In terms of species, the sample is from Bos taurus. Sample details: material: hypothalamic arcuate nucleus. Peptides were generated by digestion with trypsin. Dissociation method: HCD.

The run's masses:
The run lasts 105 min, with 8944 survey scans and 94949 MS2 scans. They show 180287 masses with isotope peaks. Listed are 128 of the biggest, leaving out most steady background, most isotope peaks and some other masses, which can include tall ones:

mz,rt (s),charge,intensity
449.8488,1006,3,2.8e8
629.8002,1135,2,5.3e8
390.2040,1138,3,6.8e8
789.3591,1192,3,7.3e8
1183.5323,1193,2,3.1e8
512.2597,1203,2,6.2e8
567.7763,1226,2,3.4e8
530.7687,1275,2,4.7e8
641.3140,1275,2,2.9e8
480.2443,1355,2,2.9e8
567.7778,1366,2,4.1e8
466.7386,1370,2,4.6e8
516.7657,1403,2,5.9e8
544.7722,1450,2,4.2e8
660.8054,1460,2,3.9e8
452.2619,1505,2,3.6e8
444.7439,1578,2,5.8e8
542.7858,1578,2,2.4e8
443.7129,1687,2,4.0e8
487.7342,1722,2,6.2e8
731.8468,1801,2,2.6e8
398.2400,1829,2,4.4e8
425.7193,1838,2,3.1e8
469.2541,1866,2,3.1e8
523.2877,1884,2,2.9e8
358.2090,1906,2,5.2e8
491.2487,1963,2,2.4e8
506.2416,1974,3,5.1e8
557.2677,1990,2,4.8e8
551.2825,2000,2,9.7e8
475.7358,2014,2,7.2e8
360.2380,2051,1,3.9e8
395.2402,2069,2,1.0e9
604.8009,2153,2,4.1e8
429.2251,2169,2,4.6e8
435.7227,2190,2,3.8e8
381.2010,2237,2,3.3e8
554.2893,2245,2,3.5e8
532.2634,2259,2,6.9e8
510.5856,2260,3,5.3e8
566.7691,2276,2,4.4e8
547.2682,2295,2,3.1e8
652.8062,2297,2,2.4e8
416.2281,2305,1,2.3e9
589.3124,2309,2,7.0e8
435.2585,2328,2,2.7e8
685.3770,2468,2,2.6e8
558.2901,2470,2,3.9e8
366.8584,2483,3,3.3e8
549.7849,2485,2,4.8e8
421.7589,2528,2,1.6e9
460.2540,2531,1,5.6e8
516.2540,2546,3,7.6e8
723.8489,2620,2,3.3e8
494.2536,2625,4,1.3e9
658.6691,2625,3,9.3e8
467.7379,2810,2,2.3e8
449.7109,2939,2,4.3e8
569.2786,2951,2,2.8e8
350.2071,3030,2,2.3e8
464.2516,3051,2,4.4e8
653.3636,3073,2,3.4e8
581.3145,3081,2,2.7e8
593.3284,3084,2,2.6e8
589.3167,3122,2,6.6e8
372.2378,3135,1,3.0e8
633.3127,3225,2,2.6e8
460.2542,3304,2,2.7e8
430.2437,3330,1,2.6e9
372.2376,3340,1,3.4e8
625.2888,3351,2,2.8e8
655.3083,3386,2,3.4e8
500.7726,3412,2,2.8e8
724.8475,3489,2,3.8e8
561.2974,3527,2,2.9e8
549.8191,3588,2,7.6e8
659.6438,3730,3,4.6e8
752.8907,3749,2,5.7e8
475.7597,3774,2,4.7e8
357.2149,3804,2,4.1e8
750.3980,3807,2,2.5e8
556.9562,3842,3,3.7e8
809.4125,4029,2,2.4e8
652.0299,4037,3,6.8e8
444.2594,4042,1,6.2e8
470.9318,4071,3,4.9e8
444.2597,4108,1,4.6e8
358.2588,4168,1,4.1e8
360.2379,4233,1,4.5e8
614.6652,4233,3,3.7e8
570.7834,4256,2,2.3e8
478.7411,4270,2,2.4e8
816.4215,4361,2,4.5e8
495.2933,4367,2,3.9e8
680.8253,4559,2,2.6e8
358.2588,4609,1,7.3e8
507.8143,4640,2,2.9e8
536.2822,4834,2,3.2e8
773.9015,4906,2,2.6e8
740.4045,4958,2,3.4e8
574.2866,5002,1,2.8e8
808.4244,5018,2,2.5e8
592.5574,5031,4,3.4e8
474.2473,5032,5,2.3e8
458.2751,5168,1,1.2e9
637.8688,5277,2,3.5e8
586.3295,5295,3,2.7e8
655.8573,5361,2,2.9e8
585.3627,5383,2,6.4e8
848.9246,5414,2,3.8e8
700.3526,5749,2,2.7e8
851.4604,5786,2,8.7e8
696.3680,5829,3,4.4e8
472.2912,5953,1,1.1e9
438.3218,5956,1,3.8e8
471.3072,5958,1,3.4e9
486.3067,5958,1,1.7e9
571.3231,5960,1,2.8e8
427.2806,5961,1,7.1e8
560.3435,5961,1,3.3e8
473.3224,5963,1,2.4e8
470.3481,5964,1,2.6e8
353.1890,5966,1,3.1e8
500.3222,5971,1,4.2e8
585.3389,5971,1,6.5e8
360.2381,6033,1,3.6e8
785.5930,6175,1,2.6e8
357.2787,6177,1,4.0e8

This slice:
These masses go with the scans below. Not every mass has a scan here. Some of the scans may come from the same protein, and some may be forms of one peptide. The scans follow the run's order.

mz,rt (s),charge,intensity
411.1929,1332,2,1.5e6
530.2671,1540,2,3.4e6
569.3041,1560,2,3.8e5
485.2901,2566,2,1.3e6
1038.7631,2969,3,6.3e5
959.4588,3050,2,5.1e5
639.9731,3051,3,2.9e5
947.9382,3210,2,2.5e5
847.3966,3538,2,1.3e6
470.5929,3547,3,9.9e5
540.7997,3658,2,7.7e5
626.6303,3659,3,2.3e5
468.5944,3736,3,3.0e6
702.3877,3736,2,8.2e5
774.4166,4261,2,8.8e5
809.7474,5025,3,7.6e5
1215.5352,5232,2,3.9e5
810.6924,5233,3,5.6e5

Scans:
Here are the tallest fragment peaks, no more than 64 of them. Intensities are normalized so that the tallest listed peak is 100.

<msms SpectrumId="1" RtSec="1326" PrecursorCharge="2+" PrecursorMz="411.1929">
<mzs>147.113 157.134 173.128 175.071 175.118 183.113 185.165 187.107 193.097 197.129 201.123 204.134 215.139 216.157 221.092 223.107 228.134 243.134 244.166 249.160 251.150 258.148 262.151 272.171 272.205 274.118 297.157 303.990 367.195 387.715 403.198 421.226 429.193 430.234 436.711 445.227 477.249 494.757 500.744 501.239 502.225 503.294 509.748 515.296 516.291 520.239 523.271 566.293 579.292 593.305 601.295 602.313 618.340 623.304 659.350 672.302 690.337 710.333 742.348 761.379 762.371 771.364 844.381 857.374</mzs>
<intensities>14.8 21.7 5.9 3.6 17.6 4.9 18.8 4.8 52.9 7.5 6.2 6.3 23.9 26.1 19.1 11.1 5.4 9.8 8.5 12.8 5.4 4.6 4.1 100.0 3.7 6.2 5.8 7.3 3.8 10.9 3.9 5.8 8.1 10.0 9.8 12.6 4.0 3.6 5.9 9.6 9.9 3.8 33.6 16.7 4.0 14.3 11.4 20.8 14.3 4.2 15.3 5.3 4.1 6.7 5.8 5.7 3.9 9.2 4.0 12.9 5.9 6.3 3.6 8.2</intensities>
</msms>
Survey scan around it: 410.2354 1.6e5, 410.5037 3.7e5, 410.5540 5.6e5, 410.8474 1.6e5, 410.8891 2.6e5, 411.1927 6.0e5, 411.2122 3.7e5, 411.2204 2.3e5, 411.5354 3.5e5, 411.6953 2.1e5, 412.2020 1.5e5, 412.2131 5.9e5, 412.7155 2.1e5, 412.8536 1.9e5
Peptide call: GYVDDPR
How sure: 45%
Source protein: Nudix hydrolase 9 (NUDT9, F6RY34), if the peptide is right
Fragment assignments:
m/z 272.171: y2
m/z 193.097: a2
m/z 221.092: b2
m/z 175.118: y1
m/z 601.295: y5
m/z 502.225: y4

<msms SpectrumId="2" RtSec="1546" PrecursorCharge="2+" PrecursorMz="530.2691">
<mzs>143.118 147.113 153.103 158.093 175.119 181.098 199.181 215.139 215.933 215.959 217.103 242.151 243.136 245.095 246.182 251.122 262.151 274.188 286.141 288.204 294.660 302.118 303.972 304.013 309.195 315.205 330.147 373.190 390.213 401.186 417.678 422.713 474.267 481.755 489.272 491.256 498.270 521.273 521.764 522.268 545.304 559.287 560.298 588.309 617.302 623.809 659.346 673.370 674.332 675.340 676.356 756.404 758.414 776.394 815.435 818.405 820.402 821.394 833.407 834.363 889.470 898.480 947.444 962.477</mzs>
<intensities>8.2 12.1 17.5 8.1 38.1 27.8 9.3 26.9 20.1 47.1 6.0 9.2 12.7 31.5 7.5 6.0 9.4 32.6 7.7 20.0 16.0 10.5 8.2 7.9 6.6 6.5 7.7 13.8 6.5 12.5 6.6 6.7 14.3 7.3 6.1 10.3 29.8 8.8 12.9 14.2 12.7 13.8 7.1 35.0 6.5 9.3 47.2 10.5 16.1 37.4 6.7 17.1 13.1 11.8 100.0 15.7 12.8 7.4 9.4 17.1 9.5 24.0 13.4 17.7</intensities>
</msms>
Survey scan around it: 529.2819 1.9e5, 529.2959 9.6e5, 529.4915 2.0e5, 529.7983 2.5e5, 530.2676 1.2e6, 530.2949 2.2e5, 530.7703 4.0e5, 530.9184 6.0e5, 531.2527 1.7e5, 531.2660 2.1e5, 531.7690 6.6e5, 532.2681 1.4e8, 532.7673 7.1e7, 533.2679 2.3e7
Peptide call: PM[+15.9949]GVNAAEVR
How sure: 90%
Other contenders: M[+15.9949]PRAPRC[+57.0215]R (5%)
Different peptides fit this precursor.
Source protein: Trans-1,2-dihydrobenzene-1,2-diol dehydrogenase (DHDH, Q148L6)
Fragment assignments (first sequence):
m/z 815.435: y8
m/z 659.346: y6
m/z 175.119: y1
m/z 274.188: y2
m/z 245.095: b2
m/z 498.270: p-CH4SO 2+
m/z 181.098: b2-CH4SO
m/z 898.480: y9-CH4SO
m/z 962.477: y9
m/z 474.267: y4
m/z 522.268: b6-CH4SO
m/z 373.190: a4
m/z 758.414: y7
m/z 545.304: y5
m/z 401.186: b4
m/z 302.118: b3
m/z 158.093: y1-NH3
m/z 217.103: a2

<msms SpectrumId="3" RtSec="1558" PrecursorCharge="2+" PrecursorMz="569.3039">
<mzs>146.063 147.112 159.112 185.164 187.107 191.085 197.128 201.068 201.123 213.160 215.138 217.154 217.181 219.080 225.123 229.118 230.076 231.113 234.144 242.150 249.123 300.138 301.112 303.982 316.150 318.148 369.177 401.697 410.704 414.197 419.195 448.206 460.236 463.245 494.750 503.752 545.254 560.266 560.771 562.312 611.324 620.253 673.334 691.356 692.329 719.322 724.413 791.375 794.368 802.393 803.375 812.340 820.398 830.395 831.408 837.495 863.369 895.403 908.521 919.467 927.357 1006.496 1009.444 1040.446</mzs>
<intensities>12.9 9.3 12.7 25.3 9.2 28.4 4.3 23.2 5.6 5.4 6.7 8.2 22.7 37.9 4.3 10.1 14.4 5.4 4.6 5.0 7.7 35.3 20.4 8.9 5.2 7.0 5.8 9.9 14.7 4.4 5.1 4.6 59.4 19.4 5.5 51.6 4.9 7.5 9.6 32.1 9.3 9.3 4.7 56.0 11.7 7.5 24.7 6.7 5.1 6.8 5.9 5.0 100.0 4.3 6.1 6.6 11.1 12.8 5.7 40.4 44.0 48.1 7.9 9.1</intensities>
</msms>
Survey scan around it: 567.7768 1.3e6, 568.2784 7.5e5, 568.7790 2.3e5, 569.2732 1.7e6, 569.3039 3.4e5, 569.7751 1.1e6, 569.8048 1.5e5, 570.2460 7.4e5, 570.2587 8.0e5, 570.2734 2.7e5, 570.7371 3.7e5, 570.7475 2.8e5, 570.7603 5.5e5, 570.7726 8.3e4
Peptide call: DNALIQHAGAK
How sure: 90%
Source protein: Rho guanine nucleotide exchange factor 10-like protein (ARHGEF10L, Q29RM4)
Fragment assignments:
m/z 724.413: y7
m/z 301.112: b3
m/z 230.076: b2
m/z 611.324: y6
m/z 147.112: y1
m/z 837.495: y8
m/z 908.521: y9
m/z 201.123: y2-NH3
m/z 414.197: b4

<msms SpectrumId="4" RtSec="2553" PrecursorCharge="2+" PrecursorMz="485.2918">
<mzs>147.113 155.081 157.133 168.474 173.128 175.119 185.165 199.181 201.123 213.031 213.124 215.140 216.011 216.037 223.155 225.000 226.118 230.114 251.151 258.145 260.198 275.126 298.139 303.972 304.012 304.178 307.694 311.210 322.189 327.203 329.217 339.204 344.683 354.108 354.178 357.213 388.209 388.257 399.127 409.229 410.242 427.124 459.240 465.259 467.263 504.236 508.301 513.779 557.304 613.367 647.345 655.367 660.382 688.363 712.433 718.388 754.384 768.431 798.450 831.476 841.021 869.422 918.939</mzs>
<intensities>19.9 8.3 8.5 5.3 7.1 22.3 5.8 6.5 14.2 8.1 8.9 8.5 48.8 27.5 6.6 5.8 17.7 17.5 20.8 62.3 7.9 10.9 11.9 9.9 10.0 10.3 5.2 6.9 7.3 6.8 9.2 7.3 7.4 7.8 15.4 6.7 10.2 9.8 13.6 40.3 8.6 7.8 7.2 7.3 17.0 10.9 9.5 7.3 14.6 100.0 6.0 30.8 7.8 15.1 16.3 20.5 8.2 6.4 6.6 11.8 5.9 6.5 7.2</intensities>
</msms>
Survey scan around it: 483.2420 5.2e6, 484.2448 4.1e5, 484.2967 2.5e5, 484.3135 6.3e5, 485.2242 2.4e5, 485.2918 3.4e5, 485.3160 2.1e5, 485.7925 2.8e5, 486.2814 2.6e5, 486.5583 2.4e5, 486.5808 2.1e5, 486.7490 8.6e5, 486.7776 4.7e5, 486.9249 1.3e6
Peptide call: SGLVPQQIK
How sure: 70%
Source protein: Vigilin (HDLBP, A0A3Q1NND0), if the peptide is right
Fragment assignments:
m/z 613.367: y5
m/z 258.145: b3
m/z 147.113: y1
m/z 467.263: PQQI internal
m/z 712.433: y6
m/z 354.178: PQQ internal
m/z 388.257: y3
m/z 329.217: a4
m/z 260.198: y2
m/z 339.204: b4-H2O
m/z 357.213: b4

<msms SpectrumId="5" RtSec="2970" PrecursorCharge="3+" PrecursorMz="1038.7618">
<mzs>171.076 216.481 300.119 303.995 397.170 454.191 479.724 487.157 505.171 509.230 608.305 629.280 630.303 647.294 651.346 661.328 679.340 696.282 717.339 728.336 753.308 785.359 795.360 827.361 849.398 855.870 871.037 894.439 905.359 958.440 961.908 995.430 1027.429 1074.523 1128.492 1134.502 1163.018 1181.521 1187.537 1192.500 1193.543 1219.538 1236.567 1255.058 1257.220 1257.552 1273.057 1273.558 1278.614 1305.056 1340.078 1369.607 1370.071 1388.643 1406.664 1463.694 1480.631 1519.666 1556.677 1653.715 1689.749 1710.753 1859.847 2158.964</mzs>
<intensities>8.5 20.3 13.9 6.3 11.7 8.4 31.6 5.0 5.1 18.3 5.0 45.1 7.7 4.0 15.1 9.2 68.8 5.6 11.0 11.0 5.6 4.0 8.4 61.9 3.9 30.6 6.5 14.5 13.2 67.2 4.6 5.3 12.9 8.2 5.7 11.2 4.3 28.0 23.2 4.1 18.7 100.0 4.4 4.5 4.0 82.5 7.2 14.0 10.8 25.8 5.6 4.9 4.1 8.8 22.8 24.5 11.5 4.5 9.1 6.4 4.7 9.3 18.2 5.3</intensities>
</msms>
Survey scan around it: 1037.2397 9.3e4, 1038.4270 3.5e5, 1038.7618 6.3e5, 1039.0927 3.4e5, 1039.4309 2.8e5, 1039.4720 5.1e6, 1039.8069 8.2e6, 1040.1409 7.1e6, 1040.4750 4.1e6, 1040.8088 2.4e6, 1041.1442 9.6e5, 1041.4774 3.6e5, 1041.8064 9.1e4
Peptide call: GTGC[+57.0215]EPEETVMIGDDC[+57.0215]RDDVGGAQNAGM[+15.9949]R with an M+1 precursor
How sure: 60%
Source protein: Haloacid dehalogenase-like hydrolase domain-containing protein 2 (HDHD2, Q3ZCH9), if the peptide is right
Fragment assignments:
m/z 1305.056: y24 2+
m/z 1273.558: y24-CH4SO 2+ M+1
m/z 905.359: y17 2+
m/z 1027.429: y19 2+
m/z 1273.057: y24-CH4SO 2+
m/z 753.308: y14-NH3 2+
m/z 995.430: y19-CH4SO 2+
m/z 505.171: b5
m/z 487.157: b5-H2O
m/z 961.908: y18 2+

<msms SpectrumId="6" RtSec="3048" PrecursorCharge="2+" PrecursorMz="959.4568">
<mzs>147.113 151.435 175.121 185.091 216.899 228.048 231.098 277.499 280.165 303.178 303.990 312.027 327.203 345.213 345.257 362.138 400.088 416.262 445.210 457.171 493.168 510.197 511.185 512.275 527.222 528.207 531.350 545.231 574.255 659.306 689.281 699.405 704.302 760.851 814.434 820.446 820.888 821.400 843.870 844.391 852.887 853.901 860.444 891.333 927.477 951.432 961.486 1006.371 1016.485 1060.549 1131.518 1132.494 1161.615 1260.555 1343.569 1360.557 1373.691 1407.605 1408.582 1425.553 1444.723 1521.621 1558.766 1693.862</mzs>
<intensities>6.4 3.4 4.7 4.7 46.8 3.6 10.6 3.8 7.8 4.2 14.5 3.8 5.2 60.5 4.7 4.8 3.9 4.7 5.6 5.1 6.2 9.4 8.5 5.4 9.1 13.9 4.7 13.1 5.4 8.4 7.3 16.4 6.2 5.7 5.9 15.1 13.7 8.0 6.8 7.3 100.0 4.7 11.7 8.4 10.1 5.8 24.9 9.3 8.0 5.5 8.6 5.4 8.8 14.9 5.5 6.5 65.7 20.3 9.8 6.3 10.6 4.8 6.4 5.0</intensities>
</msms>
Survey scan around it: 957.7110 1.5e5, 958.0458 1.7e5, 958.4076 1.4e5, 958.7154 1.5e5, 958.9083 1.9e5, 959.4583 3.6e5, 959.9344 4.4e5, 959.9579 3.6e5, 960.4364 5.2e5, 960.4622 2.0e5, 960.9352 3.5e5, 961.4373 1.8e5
Peptide call: GSNTNAPDTVTGNC[+57.0215]LLQR
How sure: 99%
Source protein: Rabankyrin-5 (ANKFY1, A0A3Q1MD15)
Fragment assignments:
m/z 1373.691: y12
m/z 961.486: y8
m/z 528.207: b6-NH3
m/z 545.231: b6
m/z 860.444: y7
m/z 1444.723: y13
m/z 527.222: b6-H2O
m/z 1161.615: y10
m/z 821.400: y15-H2O 2+
m/z 1558.766: y14
m/z 1060.549: y9
m/z 457.171: b5-NH3
m/z 416.262: y3
m/z 175.121: y1
m/z 303.178: y2

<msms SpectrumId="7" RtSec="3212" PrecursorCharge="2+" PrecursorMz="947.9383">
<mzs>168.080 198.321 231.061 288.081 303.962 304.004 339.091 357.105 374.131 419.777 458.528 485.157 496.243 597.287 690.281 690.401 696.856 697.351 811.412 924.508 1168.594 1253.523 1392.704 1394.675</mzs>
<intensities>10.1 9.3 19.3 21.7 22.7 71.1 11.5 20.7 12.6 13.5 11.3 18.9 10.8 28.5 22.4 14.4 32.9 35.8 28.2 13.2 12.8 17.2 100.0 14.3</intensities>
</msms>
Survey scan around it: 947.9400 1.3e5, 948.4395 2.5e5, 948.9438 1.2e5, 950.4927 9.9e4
Peptide call: DDGSQPQDQITITGYEK
How sure: 90%
Source protein: Vigilin (HDLBP, A0A3Q1NND0)
Fragment assignments:
m/z 1392.704: y12
m/z 697.351: y12 2+ M+1
m/z 696.856: y12 2+
m/z 597.287: y5
m/z 811.412: y7
m/z 288.081: b3
m/z 357.105: b4-H2O
m/z 231.061: b2
m/z 485.157: b5-H2O
m/z 924.508: y8
m/z 496.243: y4

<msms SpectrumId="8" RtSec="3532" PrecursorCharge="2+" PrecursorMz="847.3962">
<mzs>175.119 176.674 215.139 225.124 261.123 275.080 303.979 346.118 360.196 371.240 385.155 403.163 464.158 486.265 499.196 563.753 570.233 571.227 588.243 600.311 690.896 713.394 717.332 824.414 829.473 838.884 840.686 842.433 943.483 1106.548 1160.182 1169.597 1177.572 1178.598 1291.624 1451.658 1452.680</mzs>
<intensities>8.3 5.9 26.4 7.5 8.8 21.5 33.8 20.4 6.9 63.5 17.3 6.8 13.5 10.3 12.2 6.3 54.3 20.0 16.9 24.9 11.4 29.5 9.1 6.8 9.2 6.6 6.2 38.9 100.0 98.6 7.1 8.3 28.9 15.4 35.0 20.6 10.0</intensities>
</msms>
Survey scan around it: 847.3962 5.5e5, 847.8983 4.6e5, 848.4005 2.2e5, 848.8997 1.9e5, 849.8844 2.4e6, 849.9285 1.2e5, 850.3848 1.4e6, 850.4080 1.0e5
Peptide call: EIC[+57.0215]NAYTELNDPVR
How sure: 99%
Source protein: Lysine--tRNA ligase (KARS1, F1MMK8)
Fragment assignments:
m/z 943.483: y8
m/z 1106.548: y9
m/z 371.240: y3
m/z 570.233: b5-H2O
m/z 842.433: y7
m/z 1291.624: y11
m/z 713.394: y6
m/z 1177.572: y10
m/z 215.139: a2
m/z 600.311: y5
m/z 275.080: C[+57.0215]N internal
m/z 1451.658: y12
m/z 346.118: C[+57.0215]NA internal
m/z 385.155: b3-H2O
m/z 588.243: b5
m/z 499.196: b4-H2O
m/z 486.265: y4
m/z 717.332: y12-H2O 2+
m/z 175.119: y1
m/z 225.124: b2-H2O
m/z 403.163: b3
m/z 838.884: p-NH3 2+

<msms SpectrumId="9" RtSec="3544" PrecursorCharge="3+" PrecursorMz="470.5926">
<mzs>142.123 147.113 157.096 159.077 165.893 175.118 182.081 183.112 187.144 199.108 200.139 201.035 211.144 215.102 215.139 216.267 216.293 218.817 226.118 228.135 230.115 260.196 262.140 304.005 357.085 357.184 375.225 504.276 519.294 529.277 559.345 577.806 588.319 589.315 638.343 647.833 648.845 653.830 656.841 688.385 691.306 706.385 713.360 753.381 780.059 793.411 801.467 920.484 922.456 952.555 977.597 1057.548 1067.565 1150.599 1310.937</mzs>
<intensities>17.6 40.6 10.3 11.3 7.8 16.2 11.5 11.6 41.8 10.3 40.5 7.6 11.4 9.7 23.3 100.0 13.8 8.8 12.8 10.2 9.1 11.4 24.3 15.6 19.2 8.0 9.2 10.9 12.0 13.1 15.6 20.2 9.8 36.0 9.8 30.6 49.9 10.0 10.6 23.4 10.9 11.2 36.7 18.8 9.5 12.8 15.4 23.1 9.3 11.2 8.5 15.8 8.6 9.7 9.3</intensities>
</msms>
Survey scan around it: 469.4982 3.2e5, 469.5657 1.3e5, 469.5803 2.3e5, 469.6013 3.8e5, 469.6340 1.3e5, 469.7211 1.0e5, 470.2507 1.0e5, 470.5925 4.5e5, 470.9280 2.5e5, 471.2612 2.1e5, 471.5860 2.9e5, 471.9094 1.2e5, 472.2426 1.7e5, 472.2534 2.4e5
Peptide call: LTQEHIEALLDK
How sure: 99%
Source protein: non-specific serine/threonine protein kinase (BRAF, A0AAA9SS15)
Fragment assignments:
m/z 648.845: y11 2+
m/z 187.144: a2
m/z 147.113: y1
m/z 589.315: y10-H2O 2+
m/z 262.140: y2
m/z 688.385: y6
m/z 215.139: b2
m/z 559.345: y5
m/z 801.467: y7
m/z 922.456: b8
m/z 375.225: y3
m/z 1067.565: y9

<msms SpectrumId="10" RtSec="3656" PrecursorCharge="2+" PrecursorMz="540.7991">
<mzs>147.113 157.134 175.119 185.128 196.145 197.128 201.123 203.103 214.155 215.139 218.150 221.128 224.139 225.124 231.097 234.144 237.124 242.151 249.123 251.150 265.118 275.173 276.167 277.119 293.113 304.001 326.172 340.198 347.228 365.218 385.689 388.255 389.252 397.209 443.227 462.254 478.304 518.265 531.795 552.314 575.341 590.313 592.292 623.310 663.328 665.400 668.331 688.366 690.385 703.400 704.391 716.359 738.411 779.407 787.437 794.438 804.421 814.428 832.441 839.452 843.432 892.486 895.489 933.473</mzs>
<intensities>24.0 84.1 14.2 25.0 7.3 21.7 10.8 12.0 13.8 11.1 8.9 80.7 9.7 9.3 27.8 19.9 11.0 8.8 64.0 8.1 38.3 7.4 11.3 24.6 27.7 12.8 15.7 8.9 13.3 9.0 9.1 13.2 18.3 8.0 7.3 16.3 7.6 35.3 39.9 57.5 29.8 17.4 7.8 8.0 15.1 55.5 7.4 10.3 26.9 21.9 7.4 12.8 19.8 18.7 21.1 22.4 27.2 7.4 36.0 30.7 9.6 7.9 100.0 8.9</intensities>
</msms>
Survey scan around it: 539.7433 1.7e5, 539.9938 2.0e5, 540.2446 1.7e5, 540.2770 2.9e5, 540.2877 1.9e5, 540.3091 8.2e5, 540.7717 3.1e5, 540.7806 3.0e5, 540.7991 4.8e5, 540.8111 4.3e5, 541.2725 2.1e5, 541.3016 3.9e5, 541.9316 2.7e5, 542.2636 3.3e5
Peptide call: QLTYLDISK
How sure: 99%
Source protein: Erbin (ERBIN, E1BKT3)
Fragment assignments:
m/z 531.795: p-H2O 2+
m/z 839.452: y7
m/z 575.341: y5
m/z 147.113: y1
m/z 234.144: y2
m/z 738.411: y6
m/z 462.254: y4
m/z 326.172: b3-NH3
m/z 214.155: a2
m/z 347.228: y3
m/z 716.359: b6-H2O
m/z 224.139: b2-H2O
m/z 225.124: b2-NH3
m/z 242.151: b2
Probable second peptide in the scan: FENPDLFAK/2 at m/z 540.77, with y2 218.150, b2 277.119, y3 365.218, y4 478.304, y6 690.385, y7 804.421, y8 933.473

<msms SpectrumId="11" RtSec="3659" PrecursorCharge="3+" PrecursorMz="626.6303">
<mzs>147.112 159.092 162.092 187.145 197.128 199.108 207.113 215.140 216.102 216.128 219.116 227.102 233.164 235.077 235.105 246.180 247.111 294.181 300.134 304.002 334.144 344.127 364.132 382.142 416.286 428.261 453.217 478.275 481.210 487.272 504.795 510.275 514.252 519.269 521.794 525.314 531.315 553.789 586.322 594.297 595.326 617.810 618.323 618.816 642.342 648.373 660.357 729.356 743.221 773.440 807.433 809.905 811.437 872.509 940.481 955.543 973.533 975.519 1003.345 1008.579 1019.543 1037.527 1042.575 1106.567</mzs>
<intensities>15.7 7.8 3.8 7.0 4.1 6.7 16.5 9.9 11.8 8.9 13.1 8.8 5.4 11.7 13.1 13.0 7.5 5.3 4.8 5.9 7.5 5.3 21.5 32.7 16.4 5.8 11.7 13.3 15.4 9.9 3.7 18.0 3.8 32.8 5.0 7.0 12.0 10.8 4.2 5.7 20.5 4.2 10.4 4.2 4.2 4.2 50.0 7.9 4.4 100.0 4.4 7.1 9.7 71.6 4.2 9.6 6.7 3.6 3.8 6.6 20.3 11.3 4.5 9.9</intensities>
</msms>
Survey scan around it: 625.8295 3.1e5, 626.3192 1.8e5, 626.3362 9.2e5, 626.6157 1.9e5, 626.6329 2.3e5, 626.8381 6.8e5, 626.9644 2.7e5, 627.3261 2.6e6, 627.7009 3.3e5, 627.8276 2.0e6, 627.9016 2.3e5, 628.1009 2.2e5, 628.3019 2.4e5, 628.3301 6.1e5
Peptide call: unassigned

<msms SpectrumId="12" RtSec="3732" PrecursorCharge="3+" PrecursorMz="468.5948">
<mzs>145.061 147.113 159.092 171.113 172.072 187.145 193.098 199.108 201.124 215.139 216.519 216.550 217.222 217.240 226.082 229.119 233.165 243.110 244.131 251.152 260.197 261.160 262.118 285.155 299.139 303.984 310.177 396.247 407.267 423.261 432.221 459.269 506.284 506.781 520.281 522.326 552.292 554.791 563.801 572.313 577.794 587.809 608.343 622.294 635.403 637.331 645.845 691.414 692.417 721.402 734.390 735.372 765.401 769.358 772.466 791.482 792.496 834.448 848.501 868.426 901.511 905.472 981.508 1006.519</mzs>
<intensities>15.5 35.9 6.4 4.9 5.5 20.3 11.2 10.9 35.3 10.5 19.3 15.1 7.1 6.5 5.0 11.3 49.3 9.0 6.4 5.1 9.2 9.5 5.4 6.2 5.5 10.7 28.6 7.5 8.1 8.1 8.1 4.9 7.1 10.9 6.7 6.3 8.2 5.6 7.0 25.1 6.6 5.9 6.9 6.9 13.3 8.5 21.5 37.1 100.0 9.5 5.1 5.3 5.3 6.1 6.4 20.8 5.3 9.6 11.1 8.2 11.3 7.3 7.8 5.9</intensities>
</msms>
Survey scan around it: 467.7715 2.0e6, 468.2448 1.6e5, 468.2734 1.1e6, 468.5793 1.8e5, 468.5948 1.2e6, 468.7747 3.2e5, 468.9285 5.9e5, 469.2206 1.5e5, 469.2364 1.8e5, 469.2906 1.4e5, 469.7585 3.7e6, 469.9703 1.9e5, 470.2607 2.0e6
Peptide call: LFNQEHLVIYK
How sure: 99%
Source protein: Nudix hydrolase 9 (NUDT9, F6RY34)
Fragment assignments:
m/z 233.165: a2
m/z 147.113: y1
m/z 310.177: y2
m/z 572.313: y9 2+
m/z 645.845: y10 2+
m/z 635.403: y5
m/z 901.511: y7
m/z 506.781: y8-NH3 2+
m/z 261.160: b2
m/z 637.331: y10-NH3 2+
m/z 423.261: y3
m/z 981.508: b8
m/z 506.284: y8-H2O 2+
m/z 563.801: y9-NH3 2+
m/z 772.466: y6
m/z 522.326: y4
m/z 769.358: b6

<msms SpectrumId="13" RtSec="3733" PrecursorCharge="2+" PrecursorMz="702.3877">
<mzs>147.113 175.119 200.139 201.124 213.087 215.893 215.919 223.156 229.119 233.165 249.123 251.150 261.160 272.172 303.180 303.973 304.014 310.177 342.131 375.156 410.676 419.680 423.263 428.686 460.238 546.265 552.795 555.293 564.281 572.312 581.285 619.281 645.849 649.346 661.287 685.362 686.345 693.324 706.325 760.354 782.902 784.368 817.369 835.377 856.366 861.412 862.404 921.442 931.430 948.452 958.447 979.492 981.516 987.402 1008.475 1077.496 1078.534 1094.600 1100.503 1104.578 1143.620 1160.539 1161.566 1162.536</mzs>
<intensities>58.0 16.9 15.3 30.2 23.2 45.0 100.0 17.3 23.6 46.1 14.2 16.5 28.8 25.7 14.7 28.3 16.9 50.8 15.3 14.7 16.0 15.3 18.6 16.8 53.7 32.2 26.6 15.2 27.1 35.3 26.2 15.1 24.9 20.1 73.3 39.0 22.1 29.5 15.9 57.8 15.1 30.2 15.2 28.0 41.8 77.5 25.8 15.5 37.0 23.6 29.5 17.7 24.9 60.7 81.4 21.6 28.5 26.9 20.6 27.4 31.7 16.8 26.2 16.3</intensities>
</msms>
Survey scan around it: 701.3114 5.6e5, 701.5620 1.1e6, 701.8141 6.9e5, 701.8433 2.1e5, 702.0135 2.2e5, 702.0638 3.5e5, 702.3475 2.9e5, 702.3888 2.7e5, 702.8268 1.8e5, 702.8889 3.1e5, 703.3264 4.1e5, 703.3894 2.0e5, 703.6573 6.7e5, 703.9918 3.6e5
The same neutral mass as scan 12, at another charge and at about the same time. Shared peaks include that scan's b2, b8, y1, y2, y3, y9 2+ and y10 2+.
Peptide call: LFNQEHLVIYK
How sure: 99%
Source protein: Nudix hydrolase 9 (NUDT9, F6RY34)
Fragment assignments:
m/z 147.113: y1
m/z 310.177: y2
m/z 233.165: a2
m/z 572.312: y9 2+
m/z 1143.620: y9
m/z 261.160: b2
m/z 1094.600: b9
m/z 645.849: y10 2+
m/z 981.516: b8
m/z 423.263: y3

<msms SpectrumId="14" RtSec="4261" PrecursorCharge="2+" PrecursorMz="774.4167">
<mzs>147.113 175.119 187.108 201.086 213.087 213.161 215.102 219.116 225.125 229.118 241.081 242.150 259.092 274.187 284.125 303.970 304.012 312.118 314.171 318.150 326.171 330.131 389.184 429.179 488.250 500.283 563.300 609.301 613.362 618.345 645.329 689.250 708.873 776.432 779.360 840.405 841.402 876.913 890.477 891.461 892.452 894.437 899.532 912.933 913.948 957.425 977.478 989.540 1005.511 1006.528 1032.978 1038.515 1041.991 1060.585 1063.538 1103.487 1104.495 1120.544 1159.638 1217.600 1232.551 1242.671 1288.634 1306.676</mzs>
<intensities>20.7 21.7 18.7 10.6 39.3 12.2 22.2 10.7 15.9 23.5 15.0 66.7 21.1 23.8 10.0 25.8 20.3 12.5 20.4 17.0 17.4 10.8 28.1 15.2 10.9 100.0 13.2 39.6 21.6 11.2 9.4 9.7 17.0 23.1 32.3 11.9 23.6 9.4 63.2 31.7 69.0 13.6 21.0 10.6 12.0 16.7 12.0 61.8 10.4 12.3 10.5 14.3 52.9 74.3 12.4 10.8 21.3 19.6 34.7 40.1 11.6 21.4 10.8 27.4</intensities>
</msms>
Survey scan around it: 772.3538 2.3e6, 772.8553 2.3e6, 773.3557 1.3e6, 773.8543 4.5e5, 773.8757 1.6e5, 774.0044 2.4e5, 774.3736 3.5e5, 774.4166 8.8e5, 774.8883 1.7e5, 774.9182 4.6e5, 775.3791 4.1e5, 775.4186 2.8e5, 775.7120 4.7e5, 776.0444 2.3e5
Peptide call: IQM[+15.9949]VAVNYIPEVR
How sure: 99%
Source protein: Dynactin subunit 4 (DCTN4, E1BBI8)
Fragment assignments:
m/z 500.283: y4
m/z 1060.585: y9
m/z 242.150: b2
m/z 890.477: y7
m/z 989.540: y8
m/z 1159.638: y10
m/z 389.184: b3
m/z 1306.676: y11
m/z 274.187: y2
m/z 776.432: y6
m/z 175.119: y1
m/z 613.362: y5
m/z 326.171: PEV internal
m/z 318.150: M[+15.9949]VA internal
m/z 708.873: y12-H2O 2+
m/z 225.125: b2-NH3
m/z 488.250: b4
m/z 645.329: y11-NH3 2+

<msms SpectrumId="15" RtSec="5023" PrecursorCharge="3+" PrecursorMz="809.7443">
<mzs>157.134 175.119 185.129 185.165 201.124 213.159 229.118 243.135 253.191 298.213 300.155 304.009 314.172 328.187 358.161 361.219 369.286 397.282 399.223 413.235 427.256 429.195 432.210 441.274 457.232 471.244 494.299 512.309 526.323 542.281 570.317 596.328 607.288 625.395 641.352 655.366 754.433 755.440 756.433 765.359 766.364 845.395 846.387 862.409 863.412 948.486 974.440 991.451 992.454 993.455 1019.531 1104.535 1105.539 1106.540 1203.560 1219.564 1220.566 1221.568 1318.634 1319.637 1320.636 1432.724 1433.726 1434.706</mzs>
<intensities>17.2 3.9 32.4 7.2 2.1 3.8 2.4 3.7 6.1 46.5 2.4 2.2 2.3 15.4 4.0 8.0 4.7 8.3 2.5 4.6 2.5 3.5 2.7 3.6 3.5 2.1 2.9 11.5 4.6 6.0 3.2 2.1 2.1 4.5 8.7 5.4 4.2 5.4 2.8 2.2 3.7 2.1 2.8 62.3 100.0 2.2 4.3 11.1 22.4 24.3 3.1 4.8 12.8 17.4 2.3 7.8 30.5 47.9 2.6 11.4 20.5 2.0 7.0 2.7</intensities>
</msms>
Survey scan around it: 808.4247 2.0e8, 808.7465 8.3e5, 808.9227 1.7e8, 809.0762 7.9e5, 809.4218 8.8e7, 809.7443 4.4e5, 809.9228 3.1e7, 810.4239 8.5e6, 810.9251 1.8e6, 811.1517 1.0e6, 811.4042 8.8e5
Peptide call: no confident match

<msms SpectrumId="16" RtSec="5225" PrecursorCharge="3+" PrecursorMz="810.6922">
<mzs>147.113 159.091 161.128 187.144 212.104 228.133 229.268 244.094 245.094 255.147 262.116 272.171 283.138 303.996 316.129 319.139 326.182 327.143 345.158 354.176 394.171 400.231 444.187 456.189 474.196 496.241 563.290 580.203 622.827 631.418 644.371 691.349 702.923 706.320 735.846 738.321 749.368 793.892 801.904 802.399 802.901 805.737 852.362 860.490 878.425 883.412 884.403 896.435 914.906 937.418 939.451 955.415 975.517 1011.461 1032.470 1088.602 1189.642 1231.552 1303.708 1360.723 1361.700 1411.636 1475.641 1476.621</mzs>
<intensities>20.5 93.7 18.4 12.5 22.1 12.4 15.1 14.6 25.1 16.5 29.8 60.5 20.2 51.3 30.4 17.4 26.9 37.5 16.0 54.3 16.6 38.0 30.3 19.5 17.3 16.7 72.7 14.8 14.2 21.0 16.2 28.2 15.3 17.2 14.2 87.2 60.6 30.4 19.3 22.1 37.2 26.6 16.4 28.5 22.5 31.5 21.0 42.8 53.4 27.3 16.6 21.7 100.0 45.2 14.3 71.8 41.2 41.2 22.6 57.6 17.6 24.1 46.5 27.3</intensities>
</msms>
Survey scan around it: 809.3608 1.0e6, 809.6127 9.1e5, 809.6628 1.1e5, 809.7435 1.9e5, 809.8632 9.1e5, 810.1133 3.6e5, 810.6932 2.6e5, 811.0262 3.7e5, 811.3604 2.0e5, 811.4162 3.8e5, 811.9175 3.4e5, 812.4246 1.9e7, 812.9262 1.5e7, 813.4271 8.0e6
Peptide call: GTWEQPGGAAPM[+15.9949]GYDFWYQPR
How sure: 99%
Source protein: Methanethiol oxidase (SELENBP1, Q2KJ32)
Fragment assignments:
m/z 159.091: W immonium
m/z 738.321: y11 2+
m/z 563.290: y4
m/z 749.368: y5
m/z 272.171: y2
m/z 354.176: PGGAA internal
m/z 914.906: y16 2+
m/z 1475.641: y11
m/z 1011.461: y7
m/z 896.435: y6
m/z 1231.552: y9
m/z 400.231: y3
m/z 327.143: b3-H2O
m/z 316.129: WE internal
m/z 444.187: WEQ internal
m/z 937.418: b10-H2O
m/z 245.094: PM[+15.9949] internal
m/z 1411.636: y11-CH4SO
m/z 212.104: PGG internal
m/z 955.415: b10
m/z 283.138: QPG internal
m/z 456.189: b4-H2O
m/z 474.196: b4
m/z 706.320: y11-CH4SO 2+
m/z 255.147: y2-NH3
m/z 345.158: b3
m/z 580.203: PM[+15.9949]GYD internal

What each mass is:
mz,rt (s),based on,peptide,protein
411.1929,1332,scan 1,GYVDDPR (only a guess),"NUDT9, if the peptide is right"
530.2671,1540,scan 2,PM[+15.9949]GVNAAEVR,DHDH
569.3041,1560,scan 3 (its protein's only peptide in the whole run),DNALIQHAGAK,ARHGEF10L (rests on one peptide)
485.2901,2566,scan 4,SGLVPQQIK (uncertain),"HDLBP, if the peptide is right"
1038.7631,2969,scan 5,GTGC[+57.0215]EPEETVMIGDDC[+57.0215]RDDVGGAQNAGM[+15.9949]R with an M+1 precursor (uncertain),"HDHD2, if the peptide is right"
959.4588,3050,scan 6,GSNTNAPDTVTGNC[+57.0215]LLQR,ANKFY1
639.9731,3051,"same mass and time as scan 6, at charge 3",GSNTNAPDTVTGNC[+57.0215]LLQR,ANKFY1
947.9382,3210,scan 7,DDGSQPQDQITITGYEK,HDLBP
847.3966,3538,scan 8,EIC[+57.0215]NAYTELNDPVR,KARS1
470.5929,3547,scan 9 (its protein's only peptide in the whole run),LTQEHIEALLDK,BRAF (rests on one peptide)
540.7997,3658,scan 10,QLTYLDISK,ERBIN
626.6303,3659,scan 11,unknown,-
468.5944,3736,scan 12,LFNQEHLVIYK,NUDT9
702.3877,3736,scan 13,LFNQEHLVIYK,NUDT9
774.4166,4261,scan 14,IQM[+15.9949]VAVNYIPEVR,DCTN4
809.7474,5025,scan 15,unknown,-
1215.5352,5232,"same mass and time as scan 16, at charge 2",GTWEQPGGAAPM[+15.9949]GYDFWYQPR,SELENBP1
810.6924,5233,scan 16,GTWEQPGGAAPM[+15.9949]GYDFWYQPR,SELENBP1